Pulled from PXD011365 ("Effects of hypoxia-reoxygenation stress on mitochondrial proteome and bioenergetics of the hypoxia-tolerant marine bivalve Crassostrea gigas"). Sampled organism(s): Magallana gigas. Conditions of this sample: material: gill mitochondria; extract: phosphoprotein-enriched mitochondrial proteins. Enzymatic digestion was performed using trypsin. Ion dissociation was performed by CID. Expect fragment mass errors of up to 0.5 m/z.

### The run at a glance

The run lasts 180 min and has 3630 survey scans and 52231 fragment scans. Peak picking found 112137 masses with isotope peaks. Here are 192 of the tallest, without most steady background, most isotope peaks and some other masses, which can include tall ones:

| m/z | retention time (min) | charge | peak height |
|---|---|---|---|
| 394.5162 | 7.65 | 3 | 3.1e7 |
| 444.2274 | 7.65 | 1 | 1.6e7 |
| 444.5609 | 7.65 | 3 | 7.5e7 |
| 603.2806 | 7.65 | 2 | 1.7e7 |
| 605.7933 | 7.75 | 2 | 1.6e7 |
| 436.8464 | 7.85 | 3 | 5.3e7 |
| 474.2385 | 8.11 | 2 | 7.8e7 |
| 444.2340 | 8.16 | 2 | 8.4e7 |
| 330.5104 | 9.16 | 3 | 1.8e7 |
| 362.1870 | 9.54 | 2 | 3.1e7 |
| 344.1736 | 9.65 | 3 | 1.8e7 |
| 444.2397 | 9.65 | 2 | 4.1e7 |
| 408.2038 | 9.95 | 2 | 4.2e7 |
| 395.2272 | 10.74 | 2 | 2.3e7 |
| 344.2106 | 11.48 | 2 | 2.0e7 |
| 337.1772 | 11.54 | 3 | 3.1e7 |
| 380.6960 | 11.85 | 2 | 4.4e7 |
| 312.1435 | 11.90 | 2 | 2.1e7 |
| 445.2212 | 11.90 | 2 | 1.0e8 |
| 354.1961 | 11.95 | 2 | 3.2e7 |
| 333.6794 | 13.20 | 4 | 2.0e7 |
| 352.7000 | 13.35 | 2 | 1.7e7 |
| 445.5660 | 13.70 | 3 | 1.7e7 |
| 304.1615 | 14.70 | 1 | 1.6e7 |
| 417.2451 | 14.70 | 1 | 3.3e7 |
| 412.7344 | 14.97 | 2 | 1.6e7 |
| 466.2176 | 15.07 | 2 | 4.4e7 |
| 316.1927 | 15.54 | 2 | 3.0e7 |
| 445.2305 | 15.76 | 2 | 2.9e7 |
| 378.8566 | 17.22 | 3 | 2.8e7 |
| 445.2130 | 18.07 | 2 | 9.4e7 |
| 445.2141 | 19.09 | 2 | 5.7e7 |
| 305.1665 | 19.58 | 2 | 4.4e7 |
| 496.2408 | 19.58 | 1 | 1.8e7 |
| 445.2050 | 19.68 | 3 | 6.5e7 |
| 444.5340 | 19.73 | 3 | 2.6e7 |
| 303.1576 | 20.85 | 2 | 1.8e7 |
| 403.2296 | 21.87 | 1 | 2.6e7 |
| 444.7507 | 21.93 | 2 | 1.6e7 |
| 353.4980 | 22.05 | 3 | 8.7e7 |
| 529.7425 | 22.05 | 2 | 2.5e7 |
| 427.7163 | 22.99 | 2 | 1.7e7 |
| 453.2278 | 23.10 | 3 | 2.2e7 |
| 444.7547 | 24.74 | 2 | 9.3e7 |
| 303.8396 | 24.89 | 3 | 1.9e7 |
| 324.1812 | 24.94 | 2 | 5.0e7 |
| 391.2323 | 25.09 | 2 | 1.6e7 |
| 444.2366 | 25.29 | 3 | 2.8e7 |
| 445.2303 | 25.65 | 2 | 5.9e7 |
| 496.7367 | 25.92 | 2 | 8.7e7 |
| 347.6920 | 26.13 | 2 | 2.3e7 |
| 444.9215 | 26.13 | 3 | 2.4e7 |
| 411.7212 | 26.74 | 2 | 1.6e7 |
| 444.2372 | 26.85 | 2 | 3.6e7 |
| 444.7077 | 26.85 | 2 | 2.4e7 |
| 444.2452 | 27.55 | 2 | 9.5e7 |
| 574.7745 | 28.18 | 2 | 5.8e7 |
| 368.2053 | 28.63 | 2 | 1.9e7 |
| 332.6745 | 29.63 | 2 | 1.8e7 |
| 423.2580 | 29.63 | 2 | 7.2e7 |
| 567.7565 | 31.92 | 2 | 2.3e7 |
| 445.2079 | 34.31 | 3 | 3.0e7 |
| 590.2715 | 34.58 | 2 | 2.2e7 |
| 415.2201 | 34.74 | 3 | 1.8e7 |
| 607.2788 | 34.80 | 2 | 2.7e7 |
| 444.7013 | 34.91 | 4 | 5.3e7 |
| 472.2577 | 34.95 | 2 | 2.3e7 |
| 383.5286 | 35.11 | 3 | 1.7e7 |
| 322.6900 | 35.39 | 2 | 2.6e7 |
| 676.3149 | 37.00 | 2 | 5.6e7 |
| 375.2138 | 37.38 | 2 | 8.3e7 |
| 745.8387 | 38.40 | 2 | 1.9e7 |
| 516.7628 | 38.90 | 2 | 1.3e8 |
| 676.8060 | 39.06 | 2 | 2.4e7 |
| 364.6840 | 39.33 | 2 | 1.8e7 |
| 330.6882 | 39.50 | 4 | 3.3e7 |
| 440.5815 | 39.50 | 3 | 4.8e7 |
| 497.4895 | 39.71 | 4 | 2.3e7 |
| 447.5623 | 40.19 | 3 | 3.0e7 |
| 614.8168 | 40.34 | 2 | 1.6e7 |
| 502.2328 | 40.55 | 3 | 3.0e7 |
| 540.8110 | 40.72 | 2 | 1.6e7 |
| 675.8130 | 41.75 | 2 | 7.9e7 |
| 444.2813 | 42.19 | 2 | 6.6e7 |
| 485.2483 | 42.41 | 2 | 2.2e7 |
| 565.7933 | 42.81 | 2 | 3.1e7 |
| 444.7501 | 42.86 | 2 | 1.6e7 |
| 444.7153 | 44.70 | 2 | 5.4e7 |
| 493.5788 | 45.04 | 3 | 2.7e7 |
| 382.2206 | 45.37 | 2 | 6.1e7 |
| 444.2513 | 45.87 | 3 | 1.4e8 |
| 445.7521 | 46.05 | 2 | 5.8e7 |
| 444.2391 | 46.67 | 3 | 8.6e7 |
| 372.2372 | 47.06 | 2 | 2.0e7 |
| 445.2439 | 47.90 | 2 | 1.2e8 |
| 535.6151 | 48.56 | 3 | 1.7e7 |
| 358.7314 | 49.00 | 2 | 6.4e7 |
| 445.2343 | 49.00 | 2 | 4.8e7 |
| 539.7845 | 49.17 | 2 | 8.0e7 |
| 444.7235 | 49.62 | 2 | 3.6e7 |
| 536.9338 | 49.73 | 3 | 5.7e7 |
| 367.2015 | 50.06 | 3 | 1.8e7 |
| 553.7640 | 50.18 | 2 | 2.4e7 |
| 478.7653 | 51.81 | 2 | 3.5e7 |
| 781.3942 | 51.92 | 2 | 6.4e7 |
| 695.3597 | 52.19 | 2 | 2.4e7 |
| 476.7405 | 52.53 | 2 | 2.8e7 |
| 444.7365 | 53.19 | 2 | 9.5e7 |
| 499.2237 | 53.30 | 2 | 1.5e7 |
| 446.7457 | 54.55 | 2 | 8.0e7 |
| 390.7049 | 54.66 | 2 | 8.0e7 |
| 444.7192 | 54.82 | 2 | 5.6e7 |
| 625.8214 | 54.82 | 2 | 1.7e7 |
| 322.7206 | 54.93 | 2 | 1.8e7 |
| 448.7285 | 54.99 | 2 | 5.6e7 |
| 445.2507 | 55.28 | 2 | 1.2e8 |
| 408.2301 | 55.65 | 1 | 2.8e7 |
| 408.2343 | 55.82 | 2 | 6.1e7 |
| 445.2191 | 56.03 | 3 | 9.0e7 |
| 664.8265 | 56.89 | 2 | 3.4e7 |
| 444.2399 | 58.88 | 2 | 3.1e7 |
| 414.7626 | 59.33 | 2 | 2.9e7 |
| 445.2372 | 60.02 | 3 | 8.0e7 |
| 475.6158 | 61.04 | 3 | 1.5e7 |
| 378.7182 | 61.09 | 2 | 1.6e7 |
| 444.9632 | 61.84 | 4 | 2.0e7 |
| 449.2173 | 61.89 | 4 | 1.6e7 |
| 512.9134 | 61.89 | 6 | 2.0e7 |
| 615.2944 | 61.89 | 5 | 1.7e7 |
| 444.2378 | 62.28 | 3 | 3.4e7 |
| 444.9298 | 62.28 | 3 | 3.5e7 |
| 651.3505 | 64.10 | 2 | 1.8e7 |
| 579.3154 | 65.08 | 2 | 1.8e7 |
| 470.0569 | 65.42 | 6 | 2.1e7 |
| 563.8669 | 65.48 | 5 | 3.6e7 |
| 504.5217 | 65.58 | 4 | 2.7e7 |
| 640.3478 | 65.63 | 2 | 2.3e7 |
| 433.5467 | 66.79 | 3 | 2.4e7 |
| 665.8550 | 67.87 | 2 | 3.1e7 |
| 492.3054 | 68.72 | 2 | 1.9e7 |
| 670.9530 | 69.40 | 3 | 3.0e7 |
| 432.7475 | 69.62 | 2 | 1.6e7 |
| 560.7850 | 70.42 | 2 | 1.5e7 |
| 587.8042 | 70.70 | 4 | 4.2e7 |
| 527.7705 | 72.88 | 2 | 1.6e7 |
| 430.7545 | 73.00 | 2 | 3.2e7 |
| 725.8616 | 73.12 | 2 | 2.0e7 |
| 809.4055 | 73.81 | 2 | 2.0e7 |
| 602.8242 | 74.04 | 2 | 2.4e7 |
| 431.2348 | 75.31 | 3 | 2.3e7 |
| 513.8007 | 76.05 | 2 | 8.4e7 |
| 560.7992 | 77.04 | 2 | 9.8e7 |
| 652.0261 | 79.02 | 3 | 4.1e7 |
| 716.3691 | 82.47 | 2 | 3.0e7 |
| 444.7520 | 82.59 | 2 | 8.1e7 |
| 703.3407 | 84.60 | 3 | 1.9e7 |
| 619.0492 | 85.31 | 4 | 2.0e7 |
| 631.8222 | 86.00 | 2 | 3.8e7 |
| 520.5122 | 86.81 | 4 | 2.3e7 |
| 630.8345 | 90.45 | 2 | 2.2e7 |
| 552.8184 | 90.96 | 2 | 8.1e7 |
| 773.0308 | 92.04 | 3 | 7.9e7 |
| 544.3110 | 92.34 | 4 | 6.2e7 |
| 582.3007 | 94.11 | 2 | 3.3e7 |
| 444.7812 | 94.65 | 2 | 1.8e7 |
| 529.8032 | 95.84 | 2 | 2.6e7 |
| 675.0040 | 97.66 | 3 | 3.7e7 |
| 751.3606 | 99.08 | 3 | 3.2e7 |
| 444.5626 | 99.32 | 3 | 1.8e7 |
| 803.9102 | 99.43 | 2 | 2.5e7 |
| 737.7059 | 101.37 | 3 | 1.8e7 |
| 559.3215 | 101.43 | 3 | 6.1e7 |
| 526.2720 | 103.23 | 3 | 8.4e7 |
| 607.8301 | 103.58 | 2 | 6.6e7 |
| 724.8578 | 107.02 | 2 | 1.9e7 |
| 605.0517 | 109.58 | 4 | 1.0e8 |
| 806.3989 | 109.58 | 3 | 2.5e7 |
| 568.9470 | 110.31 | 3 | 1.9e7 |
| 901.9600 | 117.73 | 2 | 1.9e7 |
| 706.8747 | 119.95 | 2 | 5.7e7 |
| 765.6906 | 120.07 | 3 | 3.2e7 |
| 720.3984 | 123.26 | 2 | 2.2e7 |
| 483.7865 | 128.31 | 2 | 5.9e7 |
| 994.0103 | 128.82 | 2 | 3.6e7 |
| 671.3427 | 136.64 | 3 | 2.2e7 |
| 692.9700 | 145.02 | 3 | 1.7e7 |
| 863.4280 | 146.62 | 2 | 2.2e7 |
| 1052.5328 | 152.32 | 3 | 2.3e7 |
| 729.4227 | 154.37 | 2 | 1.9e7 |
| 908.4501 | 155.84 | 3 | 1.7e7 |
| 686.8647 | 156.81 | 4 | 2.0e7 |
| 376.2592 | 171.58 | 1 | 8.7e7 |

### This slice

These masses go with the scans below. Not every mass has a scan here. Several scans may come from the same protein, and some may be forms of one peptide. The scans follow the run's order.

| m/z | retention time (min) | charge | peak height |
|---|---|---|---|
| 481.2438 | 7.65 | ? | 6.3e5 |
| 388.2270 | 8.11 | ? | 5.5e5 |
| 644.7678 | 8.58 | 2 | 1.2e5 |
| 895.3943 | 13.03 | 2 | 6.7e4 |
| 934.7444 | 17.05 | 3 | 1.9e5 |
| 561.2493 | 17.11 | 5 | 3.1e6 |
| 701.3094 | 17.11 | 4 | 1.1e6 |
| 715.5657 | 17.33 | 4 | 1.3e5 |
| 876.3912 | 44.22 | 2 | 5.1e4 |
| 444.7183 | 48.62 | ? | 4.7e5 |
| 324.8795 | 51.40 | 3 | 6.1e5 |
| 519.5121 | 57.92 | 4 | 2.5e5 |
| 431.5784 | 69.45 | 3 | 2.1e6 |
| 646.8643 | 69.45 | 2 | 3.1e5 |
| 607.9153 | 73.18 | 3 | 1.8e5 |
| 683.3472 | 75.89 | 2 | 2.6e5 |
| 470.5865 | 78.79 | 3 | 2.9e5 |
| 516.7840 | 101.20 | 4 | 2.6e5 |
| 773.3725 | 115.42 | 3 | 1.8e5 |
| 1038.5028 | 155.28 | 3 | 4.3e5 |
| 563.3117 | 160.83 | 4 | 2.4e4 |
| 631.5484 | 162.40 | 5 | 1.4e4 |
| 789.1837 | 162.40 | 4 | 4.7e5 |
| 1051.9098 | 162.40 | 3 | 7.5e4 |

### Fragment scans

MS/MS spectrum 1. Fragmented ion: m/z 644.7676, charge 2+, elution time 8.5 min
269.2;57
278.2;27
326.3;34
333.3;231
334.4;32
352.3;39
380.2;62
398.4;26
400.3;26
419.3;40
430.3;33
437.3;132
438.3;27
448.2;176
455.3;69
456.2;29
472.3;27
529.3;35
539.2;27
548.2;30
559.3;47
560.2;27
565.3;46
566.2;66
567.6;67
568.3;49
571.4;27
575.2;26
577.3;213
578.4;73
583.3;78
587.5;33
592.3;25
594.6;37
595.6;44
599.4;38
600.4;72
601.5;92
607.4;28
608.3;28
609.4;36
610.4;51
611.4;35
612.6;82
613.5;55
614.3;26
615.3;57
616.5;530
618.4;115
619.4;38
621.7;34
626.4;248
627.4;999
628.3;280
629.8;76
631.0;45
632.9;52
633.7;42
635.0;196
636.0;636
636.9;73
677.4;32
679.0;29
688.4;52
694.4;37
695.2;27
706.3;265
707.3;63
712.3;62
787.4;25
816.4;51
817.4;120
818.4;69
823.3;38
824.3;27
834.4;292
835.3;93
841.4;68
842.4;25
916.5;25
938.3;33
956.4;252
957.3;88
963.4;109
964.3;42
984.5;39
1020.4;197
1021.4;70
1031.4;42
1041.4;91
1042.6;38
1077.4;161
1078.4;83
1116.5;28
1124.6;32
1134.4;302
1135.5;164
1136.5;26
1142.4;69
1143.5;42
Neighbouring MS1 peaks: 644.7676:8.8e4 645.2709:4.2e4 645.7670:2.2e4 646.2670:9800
Peak labels: 269.2 = b4; 333.3 = y3; 437.3 = b6-H2O; 438.3 = b6-H2O M+1; 448.2 = y4; 455.3 = b6; 456.2 = b6 M+1; 565.3 = b7-H2O; 566.2 = b7-NH3; 577.3 = y5; 578.4 = y5 M+1; 583.3 = b7; 616.5 = y12++; 636.0 = precursor-H2O++; 688.4 = y6-H2O; 694.4 = b8-H2O; 706.3 = y6; 707.3 = y6 M+1; 712.3 = b8; 816.4 = y7-H2O; 817.4 = y7-NH3; 818.4 = y7-NH3 M+1; 823.3 = b9-H2O; 834.4 = y7; 835.3 = y7 M+1; 841.4 = b9; 842.4 = b9 M+1; 938.3 = b10-H2O; 956.4 = b10; 957.3 = b10 M+1; 963.4 = y8; 964.3 = y8 M+1; 1020.4 = y9; 1021.4 = y9 M+1; 1077.4 = y10; 1078.4 = y10 M+1; 1116.5 = y11-H2O; 1134.4 = y11; 1135.5 = y11 M+1; 1142.4 = b12; 1143.5 = b12 M+1
Best match: GPGGGEQEEDGEK
Est. probability: 0.99
Other possibilities: nothing close

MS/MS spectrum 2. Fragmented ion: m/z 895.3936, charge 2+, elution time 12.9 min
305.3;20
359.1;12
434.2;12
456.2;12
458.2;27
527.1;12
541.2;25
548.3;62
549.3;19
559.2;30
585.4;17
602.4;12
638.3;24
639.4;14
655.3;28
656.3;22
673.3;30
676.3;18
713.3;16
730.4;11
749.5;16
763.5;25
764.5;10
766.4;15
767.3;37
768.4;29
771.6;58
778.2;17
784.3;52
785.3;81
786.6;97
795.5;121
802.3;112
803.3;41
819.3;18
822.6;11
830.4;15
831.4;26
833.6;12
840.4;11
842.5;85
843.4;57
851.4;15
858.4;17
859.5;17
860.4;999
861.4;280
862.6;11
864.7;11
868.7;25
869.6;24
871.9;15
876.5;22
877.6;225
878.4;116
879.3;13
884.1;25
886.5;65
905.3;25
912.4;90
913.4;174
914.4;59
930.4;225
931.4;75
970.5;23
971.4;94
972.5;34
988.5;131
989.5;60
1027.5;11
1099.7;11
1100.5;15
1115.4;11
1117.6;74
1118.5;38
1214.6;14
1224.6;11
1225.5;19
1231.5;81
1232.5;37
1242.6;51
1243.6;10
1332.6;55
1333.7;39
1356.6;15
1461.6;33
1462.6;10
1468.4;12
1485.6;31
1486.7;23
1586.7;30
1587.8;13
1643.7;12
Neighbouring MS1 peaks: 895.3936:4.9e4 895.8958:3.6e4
Peak labels: 458.2 = b4; 541.2 = b5-H2O; 559.2 = b5; 771.6 = y6; 785.3 = b7-H2O; 886.5 = precursor-H2O++; 970.5 = y8-NH3; 1231.5 = y10; 1232.5 = y10 M+1; 1332.6 = y11; 1333.7 = y11 M+1; 1461.6 = y12-H2O; 1586.7 = b13; 1587.8 = b13 M+1
Best match: NPVFTDEESSWM[Oxidation]FGK
Est. probability: 0.80
Other possibilities: nothing close

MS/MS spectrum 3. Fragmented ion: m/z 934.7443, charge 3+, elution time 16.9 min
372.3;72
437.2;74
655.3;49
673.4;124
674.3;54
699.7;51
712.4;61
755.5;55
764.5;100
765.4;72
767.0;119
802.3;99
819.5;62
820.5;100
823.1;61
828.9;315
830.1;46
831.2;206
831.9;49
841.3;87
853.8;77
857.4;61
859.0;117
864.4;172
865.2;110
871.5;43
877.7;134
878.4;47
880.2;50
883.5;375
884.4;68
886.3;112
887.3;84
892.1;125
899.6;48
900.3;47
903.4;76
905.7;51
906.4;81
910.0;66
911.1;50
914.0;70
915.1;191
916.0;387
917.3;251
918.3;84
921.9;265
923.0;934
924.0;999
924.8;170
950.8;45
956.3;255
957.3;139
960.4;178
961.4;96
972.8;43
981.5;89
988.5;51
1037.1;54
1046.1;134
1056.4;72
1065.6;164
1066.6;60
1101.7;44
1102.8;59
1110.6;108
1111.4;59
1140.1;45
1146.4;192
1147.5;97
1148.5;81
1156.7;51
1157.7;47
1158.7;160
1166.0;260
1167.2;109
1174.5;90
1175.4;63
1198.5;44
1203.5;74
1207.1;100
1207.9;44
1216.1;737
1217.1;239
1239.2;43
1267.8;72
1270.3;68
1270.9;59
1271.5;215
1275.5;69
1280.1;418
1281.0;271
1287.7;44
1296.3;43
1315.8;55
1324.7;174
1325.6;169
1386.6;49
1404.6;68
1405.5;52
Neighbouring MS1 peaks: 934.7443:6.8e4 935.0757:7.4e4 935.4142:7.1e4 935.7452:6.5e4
Relative to scan 1, this peptide measures about 1513.69 Da heavier. Shared peaks include scan 1's b8, b9 and b10.
Peak labels: 372.3 = y3; 655.3 = y6-H2O; 673.4 = y6; 674.3 = y6 M+1; 699.7 = b14++; 712.4 = b8; 764.5 = b15++; 767.0 = y14++; 802.3 = y7; 828.9 = b16++; 831.2 = y15++; 841.3 = b9; 857.4 = b17++; 864.4 = y24+++; 883.5 = y25+++; 903.4 = y8; 916.0 = y26+++; 921.9 = b18++; 924.0 = y17++; 956.3 = b10; 957.3 = b10 M+1; 960.4 = y9; 961.4 = y9 M+1; 981.5 = y18++; 1046.1 = y19++; 1065.6 = b21++; 1110.6 = y20++; 1146.4 = y11; 1147.5 = y11 M+1; 1158.7 = b23++; 1174.5 = y21++; 1207.1 = b24-H2O++; 1216.1 = b24++; 1239.2 = y22++; 1275.5 = y12; 1280.1 = b25++; 1324.7 = y25++; 1404.6 = y13; 1405.5 = y13 M+1
Best match: GPGGGEQEEDGEKKEEGEGTEGEDKPK
Est. probability: 0.99
Other possibilities: nothing close

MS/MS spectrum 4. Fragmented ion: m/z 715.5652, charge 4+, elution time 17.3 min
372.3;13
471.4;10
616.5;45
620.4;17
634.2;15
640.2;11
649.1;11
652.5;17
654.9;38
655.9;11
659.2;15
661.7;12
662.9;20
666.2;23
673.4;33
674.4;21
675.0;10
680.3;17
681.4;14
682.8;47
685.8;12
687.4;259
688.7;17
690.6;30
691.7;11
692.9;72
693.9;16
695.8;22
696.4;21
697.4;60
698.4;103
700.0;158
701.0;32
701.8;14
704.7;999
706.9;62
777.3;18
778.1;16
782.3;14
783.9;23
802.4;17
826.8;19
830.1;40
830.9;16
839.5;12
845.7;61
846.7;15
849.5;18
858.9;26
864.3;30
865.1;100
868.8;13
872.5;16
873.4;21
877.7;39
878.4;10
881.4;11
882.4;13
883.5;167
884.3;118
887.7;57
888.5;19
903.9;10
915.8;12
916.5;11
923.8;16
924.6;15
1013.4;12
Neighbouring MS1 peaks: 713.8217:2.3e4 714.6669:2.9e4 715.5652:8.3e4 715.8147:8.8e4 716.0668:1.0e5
Peak labels: none made
Best match: no confident match

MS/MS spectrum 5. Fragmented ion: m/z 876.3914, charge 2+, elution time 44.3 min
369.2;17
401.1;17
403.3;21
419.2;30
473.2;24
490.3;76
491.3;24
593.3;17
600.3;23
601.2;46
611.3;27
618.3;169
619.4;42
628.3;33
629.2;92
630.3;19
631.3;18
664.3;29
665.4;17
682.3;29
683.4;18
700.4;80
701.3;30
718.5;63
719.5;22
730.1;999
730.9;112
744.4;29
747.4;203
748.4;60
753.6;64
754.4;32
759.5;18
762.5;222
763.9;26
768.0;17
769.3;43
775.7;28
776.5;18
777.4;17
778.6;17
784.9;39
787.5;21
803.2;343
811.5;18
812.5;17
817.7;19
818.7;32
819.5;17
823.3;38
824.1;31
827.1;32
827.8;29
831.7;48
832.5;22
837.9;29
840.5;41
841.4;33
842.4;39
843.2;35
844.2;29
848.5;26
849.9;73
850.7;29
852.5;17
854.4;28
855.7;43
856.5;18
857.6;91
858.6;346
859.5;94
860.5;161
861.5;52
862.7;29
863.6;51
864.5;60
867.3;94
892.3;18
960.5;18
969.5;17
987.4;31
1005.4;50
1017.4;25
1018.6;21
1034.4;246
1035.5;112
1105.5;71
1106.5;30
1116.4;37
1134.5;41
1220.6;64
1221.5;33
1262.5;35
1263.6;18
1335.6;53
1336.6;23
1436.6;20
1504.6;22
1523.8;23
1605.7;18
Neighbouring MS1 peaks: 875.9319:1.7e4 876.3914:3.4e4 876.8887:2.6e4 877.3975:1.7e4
Peak labels: 473.2 = y4-NH3; 490.3 = y4; 491.3 = y4 M+1; 600.3 = y5-H2O; 618.3 = y5; 629.2 = b6-H2O; 630.3 = b6-H2O M+1; 700.4 = b7-H2O; 701.3 = b7-H2O M+1; 747.4 = y6; 748.4 = y6 M+1; 762.5 = y13++; 803.2 = y14-H2O++; 842.4 = y7-H2O; 860.5 = y7; 861.5 = y7 M+1; 867.3 = precursor-H2O++; 892.3 = b8; 987.4 = b9-H2O; 1005.4 = b9; 1034.4 = y8; 1035.5 = y8 M+1; 1105.5 = y9; 1116.4 = b10-H2O; 1134.5 = b10; 1220.6 = y10; 1221.5 = y10 M+1; 1262.5 = b11; 1263.6 = b11 M+1; 1335.6 = y11; 1336.6 = y11 M+1; 1504.6 = b13; 1523.8 = y13
Best match: EVSTDDAC[Propionamide]LEQNQTK
Est. probability: 0.90
Other possibilities: nothing close

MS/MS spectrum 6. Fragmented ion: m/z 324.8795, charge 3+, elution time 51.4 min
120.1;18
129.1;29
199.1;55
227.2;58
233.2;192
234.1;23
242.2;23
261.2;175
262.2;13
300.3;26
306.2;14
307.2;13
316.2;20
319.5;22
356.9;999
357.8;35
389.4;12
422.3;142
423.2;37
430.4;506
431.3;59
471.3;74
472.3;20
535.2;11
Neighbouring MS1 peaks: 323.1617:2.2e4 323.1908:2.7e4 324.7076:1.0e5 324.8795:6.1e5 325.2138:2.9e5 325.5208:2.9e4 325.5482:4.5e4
Peak labels: 129.1 = y1-H2O; 233.2 = a2; 242.2 = y2-H2O; 261.2 = b2; 356.9 = y6++; 422.3 = y7-NH3++; 430.4 = y7++; 471.3 = y4; 472.3 = y4 M+1
Best match: LFLKPNLK
Est. probability: 0.99
Other possibilities: nothing close

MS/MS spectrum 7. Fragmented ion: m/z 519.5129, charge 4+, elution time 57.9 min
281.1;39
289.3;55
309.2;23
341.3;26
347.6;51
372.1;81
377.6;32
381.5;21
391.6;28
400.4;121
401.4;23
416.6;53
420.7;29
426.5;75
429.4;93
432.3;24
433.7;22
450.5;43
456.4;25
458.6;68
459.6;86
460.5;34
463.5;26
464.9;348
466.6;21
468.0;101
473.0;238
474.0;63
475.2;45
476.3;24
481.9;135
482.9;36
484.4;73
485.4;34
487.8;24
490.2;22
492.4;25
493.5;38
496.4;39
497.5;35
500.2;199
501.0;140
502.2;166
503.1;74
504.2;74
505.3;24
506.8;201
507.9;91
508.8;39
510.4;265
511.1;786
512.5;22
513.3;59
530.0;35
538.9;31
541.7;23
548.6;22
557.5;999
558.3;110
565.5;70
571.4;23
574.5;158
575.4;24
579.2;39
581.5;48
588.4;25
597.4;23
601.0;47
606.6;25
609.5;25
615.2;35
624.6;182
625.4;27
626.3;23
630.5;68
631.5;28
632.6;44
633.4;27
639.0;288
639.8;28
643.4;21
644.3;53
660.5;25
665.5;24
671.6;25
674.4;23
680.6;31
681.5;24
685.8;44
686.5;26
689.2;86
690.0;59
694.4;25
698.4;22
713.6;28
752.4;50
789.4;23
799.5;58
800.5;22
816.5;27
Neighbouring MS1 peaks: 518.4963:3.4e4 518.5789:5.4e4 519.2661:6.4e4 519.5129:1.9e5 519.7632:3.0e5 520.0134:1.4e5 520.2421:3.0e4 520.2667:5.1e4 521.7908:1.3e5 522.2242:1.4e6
Peak labels: 341.3 = b3; 372.1 = y10+++; 400.4 = b7++; 429.4 = y7++; 456.4 = b4; 464.9 = y8++; 481.9 = b8++; 500.2 = y9++; 557.5 = y10++; 574.5 = b10++; 639.0 = y11++; 689.2 = y12++; 694.4 = y6; 698.4 = b6; 799.5 = b7; 800.5 = b7 M+1
Best match: KLVDNQTYNAAYPLHDGR
Est. probability: 0.99
Other possibilities: nothing close

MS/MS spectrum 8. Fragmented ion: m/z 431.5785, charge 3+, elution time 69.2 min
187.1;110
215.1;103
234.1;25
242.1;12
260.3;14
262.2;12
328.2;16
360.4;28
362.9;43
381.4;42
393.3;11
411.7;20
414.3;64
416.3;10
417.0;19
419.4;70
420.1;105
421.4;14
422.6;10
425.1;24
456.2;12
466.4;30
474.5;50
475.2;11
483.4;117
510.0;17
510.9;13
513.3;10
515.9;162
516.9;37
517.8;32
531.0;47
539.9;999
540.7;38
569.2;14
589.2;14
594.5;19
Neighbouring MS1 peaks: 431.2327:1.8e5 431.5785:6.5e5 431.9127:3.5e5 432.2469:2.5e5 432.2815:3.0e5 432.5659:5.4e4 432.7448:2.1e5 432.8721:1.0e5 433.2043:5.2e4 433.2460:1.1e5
Peak labels: 187.1 = a2; 215.1 = b2; 362.9 = y6++; 419.4 = y7++; 483.4 = y8++; 531.0 = y9-H2O++; 539.9 = y9++
Best match: DVLQITPHEIK
Est. probability: 0.99
Other possibilities: nothing close

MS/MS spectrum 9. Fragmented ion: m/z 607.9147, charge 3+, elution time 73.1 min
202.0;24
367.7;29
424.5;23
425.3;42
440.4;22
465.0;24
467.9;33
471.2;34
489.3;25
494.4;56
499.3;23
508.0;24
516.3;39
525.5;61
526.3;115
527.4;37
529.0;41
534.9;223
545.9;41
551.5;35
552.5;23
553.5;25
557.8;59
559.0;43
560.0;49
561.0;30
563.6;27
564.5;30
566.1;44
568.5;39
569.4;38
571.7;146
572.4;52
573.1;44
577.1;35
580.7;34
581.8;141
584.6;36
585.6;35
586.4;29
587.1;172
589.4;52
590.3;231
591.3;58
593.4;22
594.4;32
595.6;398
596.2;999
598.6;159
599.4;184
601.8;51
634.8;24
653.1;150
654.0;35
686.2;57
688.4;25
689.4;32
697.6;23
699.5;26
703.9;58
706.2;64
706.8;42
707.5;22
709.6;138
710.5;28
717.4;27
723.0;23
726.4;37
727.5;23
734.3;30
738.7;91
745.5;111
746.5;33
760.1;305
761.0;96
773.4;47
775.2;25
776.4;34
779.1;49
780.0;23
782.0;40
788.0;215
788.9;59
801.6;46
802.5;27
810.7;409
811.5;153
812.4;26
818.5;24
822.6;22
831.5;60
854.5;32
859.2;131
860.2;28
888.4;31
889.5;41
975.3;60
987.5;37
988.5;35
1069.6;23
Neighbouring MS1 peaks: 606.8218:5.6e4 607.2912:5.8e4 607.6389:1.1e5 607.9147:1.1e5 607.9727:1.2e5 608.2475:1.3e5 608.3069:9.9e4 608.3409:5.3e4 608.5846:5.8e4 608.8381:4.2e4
Peak labels: 425.3 = y3; 526.3 = y4; 527.4 = y4 M+1; 734.3 = b5; 773.4 = y6; 788.0 = y12++; 888.4 = y7; 975.3 = y8
Best match: C[Carbamidomethyl]SYWHLSDSC[Carbamidomethyl]TYSR
Est. probability: 0.90
Other possibilities: nothing close

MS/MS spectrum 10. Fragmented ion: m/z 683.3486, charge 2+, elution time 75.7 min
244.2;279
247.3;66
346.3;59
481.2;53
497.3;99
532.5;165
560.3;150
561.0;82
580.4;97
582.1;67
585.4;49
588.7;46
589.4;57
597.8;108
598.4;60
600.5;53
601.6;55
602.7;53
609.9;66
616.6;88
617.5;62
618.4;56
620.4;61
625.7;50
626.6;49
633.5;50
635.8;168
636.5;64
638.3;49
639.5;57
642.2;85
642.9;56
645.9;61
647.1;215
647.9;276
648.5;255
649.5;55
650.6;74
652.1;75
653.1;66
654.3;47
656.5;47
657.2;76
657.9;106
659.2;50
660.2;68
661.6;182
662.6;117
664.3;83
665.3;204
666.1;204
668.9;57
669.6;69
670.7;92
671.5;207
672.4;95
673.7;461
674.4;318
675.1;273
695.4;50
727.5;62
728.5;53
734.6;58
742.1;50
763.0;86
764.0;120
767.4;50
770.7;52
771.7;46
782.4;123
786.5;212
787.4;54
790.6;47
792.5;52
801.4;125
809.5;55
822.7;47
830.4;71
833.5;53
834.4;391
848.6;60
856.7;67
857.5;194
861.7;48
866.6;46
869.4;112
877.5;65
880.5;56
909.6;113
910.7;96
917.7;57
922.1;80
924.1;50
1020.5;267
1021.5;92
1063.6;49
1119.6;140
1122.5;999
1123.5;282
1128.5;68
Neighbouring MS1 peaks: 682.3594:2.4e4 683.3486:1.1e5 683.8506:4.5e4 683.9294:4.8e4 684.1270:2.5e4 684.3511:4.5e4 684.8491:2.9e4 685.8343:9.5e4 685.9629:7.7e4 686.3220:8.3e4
Peak labels: 244.2 = y2; 247.3 = b2; 346.3 = b3; 497.3 = y5; 560.3 = y10++; 580.4 = b5; 671.5 = y6; 672.4 = y6 M+1; 674.4 = precursor-H2O++; 695.4 = b6; 786.5 = y7; 787.4 = y7 M+1; 857.5 = y8; 869.4 = b7; 1020.5 = y9; 1021.5 = y9 M+1; 1119.6 = y10; 1122.5 = b10; 1123.5 = b10 M+1
Best match: FVVYADC[Propionamide]PGVPK
Est. probability: 0.90
Other possibilities: nothing close

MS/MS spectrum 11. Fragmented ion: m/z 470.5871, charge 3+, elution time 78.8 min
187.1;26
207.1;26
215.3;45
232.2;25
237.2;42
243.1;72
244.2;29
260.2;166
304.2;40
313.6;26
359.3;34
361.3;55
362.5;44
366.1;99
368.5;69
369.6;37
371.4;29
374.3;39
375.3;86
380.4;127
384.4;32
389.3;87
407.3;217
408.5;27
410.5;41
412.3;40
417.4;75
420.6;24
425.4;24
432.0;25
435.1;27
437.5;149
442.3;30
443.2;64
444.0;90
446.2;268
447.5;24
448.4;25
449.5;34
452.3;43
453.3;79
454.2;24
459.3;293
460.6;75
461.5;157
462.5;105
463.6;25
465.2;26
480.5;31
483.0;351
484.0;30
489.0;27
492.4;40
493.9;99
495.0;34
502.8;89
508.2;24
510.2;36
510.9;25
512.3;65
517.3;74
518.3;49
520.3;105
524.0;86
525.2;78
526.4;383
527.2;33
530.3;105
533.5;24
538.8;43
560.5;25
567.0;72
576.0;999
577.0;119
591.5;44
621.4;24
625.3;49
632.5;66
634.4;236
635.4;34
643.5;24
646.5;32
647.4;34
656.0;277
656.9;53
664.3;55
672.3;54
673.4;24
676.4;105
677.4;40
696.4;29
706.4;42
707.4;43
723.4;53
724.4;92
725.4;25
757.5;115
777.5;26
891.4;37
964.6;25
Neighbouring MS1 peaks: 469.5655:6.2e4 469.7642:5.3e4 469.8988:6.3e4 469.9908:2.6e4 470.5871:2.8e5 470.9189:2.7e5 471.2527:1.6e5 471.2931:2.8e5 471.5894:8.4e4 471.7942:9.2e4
Peak labels: 260.2 = b2; 375.3 = y3; 446.2 = b4; 483.0 = y8++; 512.3 = y4; 526.4 = y9++; 576.0 = y10++; 625.3 = y5; 656.0 = y11++; 672.3 = b6; 673.4 = b6 M+1; 964.6 = y8
Best match: VC[Carbamidomethyl]VSPEILHIDK
Est. probability: 0.99
Other possibilities: nothing close

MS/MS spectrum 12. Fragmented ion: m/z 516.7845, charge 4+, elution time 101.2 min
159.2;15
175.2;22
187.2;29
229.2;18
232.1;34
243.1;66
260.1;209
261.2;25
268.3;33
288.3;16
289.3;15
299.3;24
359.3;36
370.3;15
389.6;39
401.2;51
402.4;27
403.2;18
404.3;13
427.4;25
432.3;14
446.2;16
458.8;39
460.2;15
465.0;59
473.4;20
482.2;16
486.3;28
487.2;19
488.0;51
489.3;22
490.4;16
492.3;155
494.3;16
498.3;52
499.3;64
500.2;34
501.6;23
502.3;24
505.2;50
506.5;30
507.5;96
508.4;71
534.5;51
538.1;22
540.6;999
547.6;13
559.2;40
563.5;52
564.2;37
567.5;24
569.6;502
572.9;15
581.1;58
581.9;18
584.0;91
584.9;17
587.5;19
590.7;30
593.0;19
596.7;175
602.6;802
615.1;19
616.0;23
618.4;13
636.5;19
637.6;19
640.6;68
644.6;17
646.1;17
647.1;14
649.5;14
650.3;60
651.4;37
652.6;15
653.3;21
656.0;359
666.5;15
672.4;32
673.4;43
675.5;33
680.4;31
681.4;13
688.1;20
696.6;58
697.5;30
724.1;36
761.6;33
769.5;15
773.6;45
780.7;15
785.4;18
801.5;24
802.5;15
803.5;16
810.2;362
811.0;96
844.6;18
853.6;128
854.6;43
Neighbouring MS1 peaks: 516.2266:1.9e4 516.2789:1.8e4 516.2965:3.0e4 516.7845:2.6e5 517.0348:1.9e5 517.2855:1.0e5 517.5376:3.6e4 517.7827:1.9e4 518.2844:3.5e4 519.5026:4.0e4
Against scan 11, this peptide measures about 654.37 Da heavier. Shared peaks include that scan's b6. Moved by the same mass, divided by the ion's charge: that scan's y8++ to 810.2 (y14++ here), y9++ to 853.6 (y15++ here).
Peak labels: 232.1 = a2; 260.1 = y2 or b2; 359.3 = b3; 502.3 = y4; 540.6 = y14+++; 569.6 = y15+++; 584.0 = y10++; 602.6 = y16+++ or b16+++; 656.0 = y17+++; 672.4 = b6; 673.4 = y6; 761.6 = y13++; 810.2 = y14++; 853.6 = y15++
Best match: VC[Carbamidomethyl]VSPEILHIDKNGIEIK
Est. probability: 0.99
Other possibilities: nothing close

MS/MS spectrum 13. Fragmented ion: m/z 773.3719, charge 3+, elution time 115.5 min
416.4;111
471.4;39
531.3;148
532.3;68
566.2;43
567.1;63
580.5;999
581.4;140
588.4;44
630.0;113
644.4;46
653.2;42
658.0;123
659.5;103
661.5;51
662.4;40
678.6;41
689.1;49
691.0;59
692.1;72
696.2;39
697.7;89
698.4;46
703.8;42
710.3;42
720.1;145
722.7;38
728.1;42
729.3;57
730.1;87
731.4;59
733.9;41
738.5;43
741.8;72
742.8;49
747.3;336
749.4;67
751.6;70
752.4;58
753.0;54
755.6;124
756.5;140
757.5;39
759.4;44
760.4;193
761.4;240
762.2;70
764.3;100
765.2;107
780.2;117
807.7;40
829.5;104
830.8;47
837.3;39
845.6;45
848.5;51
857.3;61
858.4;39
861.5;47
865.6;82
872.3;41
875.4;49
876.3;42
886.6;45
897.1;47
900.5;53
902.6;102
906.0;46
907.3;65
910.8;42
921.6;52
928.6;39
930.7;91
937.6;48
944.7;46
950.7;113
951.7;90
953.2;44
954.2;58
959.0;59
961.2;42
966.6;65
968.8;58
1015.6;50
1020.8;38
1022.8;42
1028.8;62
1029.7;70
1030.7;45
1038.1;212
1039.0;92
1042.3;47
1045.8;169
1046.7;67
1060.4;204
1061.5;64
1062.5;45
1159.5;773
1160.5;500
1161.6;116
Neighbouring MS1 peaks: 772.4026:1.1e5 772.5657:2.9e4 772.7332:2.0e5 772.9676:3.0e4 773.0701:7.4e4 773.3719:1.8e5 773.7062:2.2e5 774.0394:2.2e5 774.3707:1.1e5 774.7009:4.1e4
Peak labels: 580.5 = y10++ or b10++; 630.0 = y11++; 760.4 = b6; 780.2 = y14++; 829.5 = y15++; 875.4 = b7; 902.6 = y8; 1038.1 = b18++; 1060.4 = b9; 1061.5 = b9 M+1; 1159.5 = b10 or y10
Best match: NC[Carbamidomethyl]IC[Carbamidomethyl]LVDGQVPC[Carbamidomethyl]PAFETLPK
Est. probability: 0.90
Other possibilities: nothing close

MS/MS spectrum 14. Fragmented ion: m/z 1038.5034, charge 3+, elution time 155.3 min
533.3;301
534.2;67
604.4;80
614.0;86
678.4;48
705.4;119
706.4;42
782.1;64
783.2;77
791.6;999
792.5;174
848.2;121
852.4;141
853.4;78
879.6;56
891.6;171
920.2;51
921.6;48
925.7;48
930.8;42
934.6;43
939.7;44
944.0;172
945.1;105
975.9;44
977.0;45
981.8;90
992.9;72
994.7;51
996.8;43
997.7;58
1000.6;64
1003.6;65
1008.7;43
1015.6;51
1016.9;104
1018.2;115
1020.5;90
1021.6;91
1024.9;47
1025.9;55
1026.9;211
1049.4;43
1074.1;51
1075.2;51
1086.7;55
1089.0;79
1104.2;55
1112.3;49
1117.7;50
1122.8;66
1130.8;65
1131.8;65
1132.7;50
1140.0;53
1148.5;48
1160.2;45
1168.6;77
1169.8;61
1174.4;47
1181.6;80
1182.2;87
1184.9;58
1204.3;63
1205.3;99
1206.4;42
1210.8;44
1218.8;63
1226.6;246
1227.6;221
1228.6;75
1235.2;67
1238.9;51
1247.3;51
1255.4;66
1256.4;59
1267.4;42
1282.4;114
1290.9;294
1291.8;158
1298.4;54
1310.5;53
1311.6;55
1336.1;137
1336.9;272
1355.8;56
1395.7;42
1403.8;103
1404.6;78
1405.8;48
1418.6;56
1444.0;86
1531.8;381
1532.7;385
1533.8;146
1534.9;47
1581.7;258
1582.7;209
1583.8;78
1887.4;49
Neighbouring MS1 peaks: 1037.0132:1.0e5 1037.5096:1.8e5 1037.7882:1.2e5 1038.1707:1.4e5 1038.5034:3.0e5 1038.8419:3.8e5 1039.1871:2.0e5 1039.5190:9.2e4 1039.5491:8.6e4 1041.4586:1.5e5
Peak labels: 533.3 = y4; 534.2 = y4 M+1; 604.4 = y5; 614.0 = y10++; 678.4 = y11++; 705.4 = y6; 706.4 = y6 M+1; 791.6 = y13++; 848.2 = y14++; 852.4 = y7; 853.4 = y7 M+1; 879.6 = b15++; 944.0 = b16++; 1015.6 = y8; 1026.9 = y17++; 1205.3 = y20++; 1226.6 = y10; 1227.6 = y10 M+1; 1290.9 = b22++; 1355.8 = y11; 1403.8 = b24-H2O++; 1418.6 = b12; 1531.8 = b13; 1532.7 = b13 M+1; 1581.7 = y13; 1582.7 = y13 M+1
Best match: KFPSPFELDEDLLPEEPNYFTAPFNR at M+1
Est. probability: 0.90
Other possibilities: nothing close

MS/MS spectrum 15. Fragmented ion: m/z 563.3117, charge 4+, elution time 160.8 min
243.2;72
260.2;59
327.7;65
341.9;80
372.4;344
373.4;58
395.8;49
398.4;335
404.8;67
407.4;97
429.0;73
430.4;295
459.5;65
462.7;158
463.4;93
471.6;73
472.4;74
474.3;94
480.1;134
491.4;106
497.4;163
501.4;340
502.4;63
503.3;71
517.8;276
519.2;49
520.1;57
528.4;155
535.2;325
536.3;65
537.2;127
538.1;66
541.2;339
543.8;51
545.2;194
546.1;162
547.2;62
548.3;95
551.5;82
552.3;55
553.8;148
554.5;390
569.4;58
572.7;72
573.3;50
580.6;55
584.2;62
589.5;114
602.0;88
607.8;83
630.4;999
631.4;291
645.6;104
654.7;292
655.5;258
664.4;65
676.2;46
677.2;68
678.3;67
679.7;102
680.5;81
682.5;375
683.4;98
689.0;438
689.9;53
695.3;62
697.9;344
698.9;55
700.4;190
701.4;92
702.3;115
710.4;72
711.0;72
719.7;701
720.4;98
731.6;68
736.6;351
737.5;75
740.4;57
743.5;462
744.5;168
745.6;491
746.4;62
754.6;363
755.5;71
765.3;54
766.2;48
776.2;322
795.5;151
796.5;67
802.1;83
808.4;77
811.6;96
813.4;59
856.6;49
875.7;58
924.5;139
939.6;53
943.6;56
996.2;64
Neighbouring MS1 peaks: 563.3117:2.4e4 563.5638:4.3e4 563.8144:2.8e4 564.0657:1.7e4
Peak labels: 260.2 = y2; 372.4 = y7++; 407.4 = b7++; 430.4 = y4; 501.4 = y5; 502.4 = y5 M+1; 537.2 = b9++; 553.8 = y10++; 589.5 = y11++; 630.4 = y6; 631.4 = y6 M+1; 654.7 = b11++ or y12++; 689.0 = b12-H2O++; 697.9 = b12++; 700.4 = b6; 701.4 = b6 M+1; 719.7 = y13++; 743.5 = y7; 744.5 = y7 M+1; 745.6 = b13-H2O++; 754.6 = b13++; 776.2 = y14++; 795.5 = b7-H2O; 802.1 = b14-H2O++; 813.4 = b7; 856.6 = y8; 924.5 = b8-H2O; 939.6 = b17++; 943.6 = y9
Best match: EIKDTLIEMAYSLIEAGLIK
Est. probability: 0.99
Other possibilities: nothing close

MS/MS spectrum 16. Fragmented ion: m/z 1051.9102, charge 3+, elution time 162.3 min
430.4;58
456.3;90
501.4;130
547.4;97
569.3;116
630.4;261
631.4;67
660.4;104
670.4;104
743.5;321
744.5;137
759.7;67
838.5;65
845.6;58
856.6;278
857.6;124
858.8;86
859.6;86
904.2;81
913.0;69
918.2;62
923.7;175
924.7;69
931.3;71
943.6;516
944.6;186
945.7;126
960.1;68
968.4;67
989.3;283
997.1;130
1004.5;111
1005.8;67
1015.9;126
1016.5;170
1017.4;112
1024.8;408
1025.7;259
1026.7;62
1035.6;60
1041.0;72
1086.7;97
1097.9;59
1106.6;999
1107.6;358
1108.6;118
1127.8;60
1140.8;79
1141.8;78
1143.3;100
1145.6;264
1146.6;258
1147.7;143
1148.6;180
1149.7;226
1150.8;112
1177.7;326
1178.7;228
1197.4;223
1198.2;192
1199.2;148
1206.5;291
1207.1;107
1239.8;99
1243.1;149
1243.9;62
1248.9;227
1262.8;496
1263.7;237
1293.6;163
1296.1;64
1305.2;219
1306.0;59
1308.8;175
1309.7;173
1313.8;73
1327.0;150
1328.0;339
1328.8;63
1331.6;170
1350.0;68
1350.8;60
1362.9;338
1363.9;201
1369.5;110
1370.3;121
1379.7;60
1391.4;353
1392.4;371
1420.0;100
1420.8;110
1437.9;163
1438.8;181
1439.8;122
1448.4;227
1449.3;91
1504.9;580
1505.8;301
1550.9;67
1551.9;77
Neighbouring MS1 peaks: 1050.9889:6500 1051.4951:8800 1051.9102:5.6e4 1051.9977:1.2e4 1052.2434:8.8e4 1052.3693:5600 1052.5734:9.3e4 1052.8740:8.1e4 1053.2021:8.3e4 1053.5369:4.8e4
Relative to scan 15, this peptide measures about 903.49 Da heavier. Recurring here: scan 15's y4, y5, y6, y7, y8 and y9. Shifted by that mass, divided by the ion's charge: that scan's b9++ to 989.3 (b17++ here), b12++ to 1149.7 (b20++ here), b13++ to 1206.5 (b21++ here), b17++ to 1391.4 (b25++ here).
Peak labels: 430.4 = y4; 456.3 = b4; 501.4 = y5; 569.3 = b5; 630.4 = y6; 631.4 = y6 M+1; 670.4 = b6; 743.5 = y7; 744.5 = y7 M+1; 838.5 = y8-H2O; 856.6 = y8; 857.6 = y8 M+1; 923.7 = b16++; 943.6 = y9; 944.6 = y9 M+1; 989.3 = b17++; 1004.5 = y18++; 1016.5 = b9-NH3; 1017.4 = b9-NH3 M+1; 1024.8 = b18++; 1106.6 = y10; 1107.6 = y10 M+1; 1140.8 = b20-H2O++; 1149.7 = b20++; 1177.7 = y11; 1178.7 = y11 M+1; 1206.5 = b21++; 1262.8 = b22++; 1308.8 = y12; 1309.7 = y12 M+1; 1350.0 = y24++; 1362.9 = b24++; 1391.4 = b25++; 1420.8 = y13-NH3; 1438.8 = b26-H2O++; 1550.9 = y14; 1551.9 = y14 M+1
Best match: DVLQITPHEIKDTLIEMAYSLIEAGLIK
Est. probability: 0.99
Other possibilities: nothing close

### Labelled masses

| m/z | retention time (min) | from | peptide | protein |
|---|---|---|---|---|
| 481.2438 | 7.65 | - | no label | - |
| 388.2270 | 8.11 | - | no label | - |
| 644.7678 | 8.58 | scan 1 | GPGGGEQEEDGEK | NAD-dependent epimerase/dehydratase domain-containing protein (A0A8W8IFN0) |
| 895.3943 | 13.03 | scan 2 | NPVFTDEESSWM[Oxidation]FGK (uncertain) | - |
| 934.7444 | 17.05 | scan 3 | GPGGGEQEEDGEKKEEGEGTEGEDKPK | NAD-dependent epimerase/dehydratase domain-containing protein (A0A8W8IFN0) |
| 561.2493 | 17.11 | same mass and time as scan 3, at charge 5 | GPGGGEQEEDGEKKEEGEGTEGEDKPK | NAD-dependent epimerase/dehydratase domain-containing protein (A0A8W8IFN0) |
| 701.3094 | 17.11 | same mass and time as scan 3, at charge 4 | GPGGGEQEEDGEKKEEGEGTEGEDKPK | NAD-dependent epimerase/dehydratase domain-containing protein (A0A8W8IFN0) |
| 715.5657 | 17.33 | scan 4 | no label | - |
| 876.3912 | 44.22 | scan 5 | EVSTDDAC[Propionamide]LEQNQTK | Importin N-terminal domain-containing protein (A0A8W8MCU3) |
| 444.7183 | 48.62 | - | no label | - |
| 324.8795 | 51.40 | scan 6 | LFLKPNLK | Regulator of nonsense transcripts 2 (K1QN99) |
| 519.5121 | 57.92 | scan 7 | KLVDNQTYNAAYPLHDGR | Anoctamin (K1PYR2) |
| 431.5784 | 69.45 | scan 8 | DVLQITPHEIK | NAD-dependent epimerase/dehydratase domain-containing protein (A0A8W8IFN0) |
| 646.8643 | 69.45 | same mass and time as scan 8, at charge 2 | DVLQITPHEIK | NAD-dependent epimerase/dehydratase domain-containing protein (A0A8W8IFN0) |
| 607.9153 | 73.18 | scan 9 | C[Carbamidomethyl]SYWHLSDSC[Carbamidomethyl]TYSR | Anoctamin (K1PYR2) |
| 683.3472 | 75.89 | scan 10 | FVVYADC[Propionamide]PGVPK | ZP domain-containing protein (A0A8W8M1E1) |
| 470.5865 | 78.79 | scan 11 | VC[Carbamidomethyl]VSPEILHIDK | ZP domain-containing protein (A0A8W8M1E1) |
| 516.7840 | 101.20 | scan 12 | VC[Carbamidomethyl]VSPEILHIDKNGIEIK | ZP domain-containing protein (A0A8W8M1E1) |
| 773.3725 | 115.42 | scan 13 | NC[Carbamidomethyl]IC[Carbamidomethyl]LVDGQVPC[Carbamidomethyl]PAFETLPK | Regulator of nonsense transcripts 2 (K1QN99) |
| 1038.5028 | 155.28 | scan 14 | KFPSPFELDEDLLPEEPNYFTAPFNR at M+1 | Anoctamin (K1PYR2) |
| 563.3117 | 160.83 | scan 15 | EIKDTLIEMAYSLIEAGLIK | NAD-dependent epimerase/dehydratase domain-containing protein (A0A8W8IFN0) |
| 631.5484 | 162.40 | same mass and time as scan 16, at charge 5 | DVLQITPHEIKDTLIEMAYSLIEAGLIK | NAD-dependent epimerase/dehydratase domain-containing protein (A0A8W8IFN0) |
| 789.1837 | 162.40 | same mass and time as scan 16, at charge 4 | DVLQITPHEIKDTLIEMAYSLIEAGLIK | NAD-dependent epimerase/dehydratase domain-containing protein (A0A8W8IFN0) |
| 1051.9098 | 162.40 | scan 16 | DVLQITPHEIKDTLIEMAYSLIEAGLIK | NAD-dependent epimerase/dehydratase domain-containing protein (A0A8W8IFN0) |

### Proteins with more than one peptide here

- Scans 1, 3, 8, 15 and 16: 5 peptides of NAD-dependent epimerase/dehydratase domain-containing protein (A0A8W8IFN0, Magallana gigas). These scans cover residues 424-451 and 458-484 of its 550 residues.
- Scans 6 and 13: 2 peptides of Regulator of nonsense transcripts 2 (CGI_10020993, K1QN99, Magallana gigas). These scans cover residues 22-29 and 143-162 of its 1425 residues.
- Scans 7, 9 and 14: 3 peptides of Anoctamin (CGI_10003562, K1PYR2, Magallana gigas). These scans cover residues 263-288, 339-356 and 462-475 of its 993 residues.
- Scans 10, 11 and 12: 3 peptides of ZP domain-containing protein (A0A8W8M1E1, Magallana gigas). These scans cover residues 97-114 and 164-175 of its 247 residues.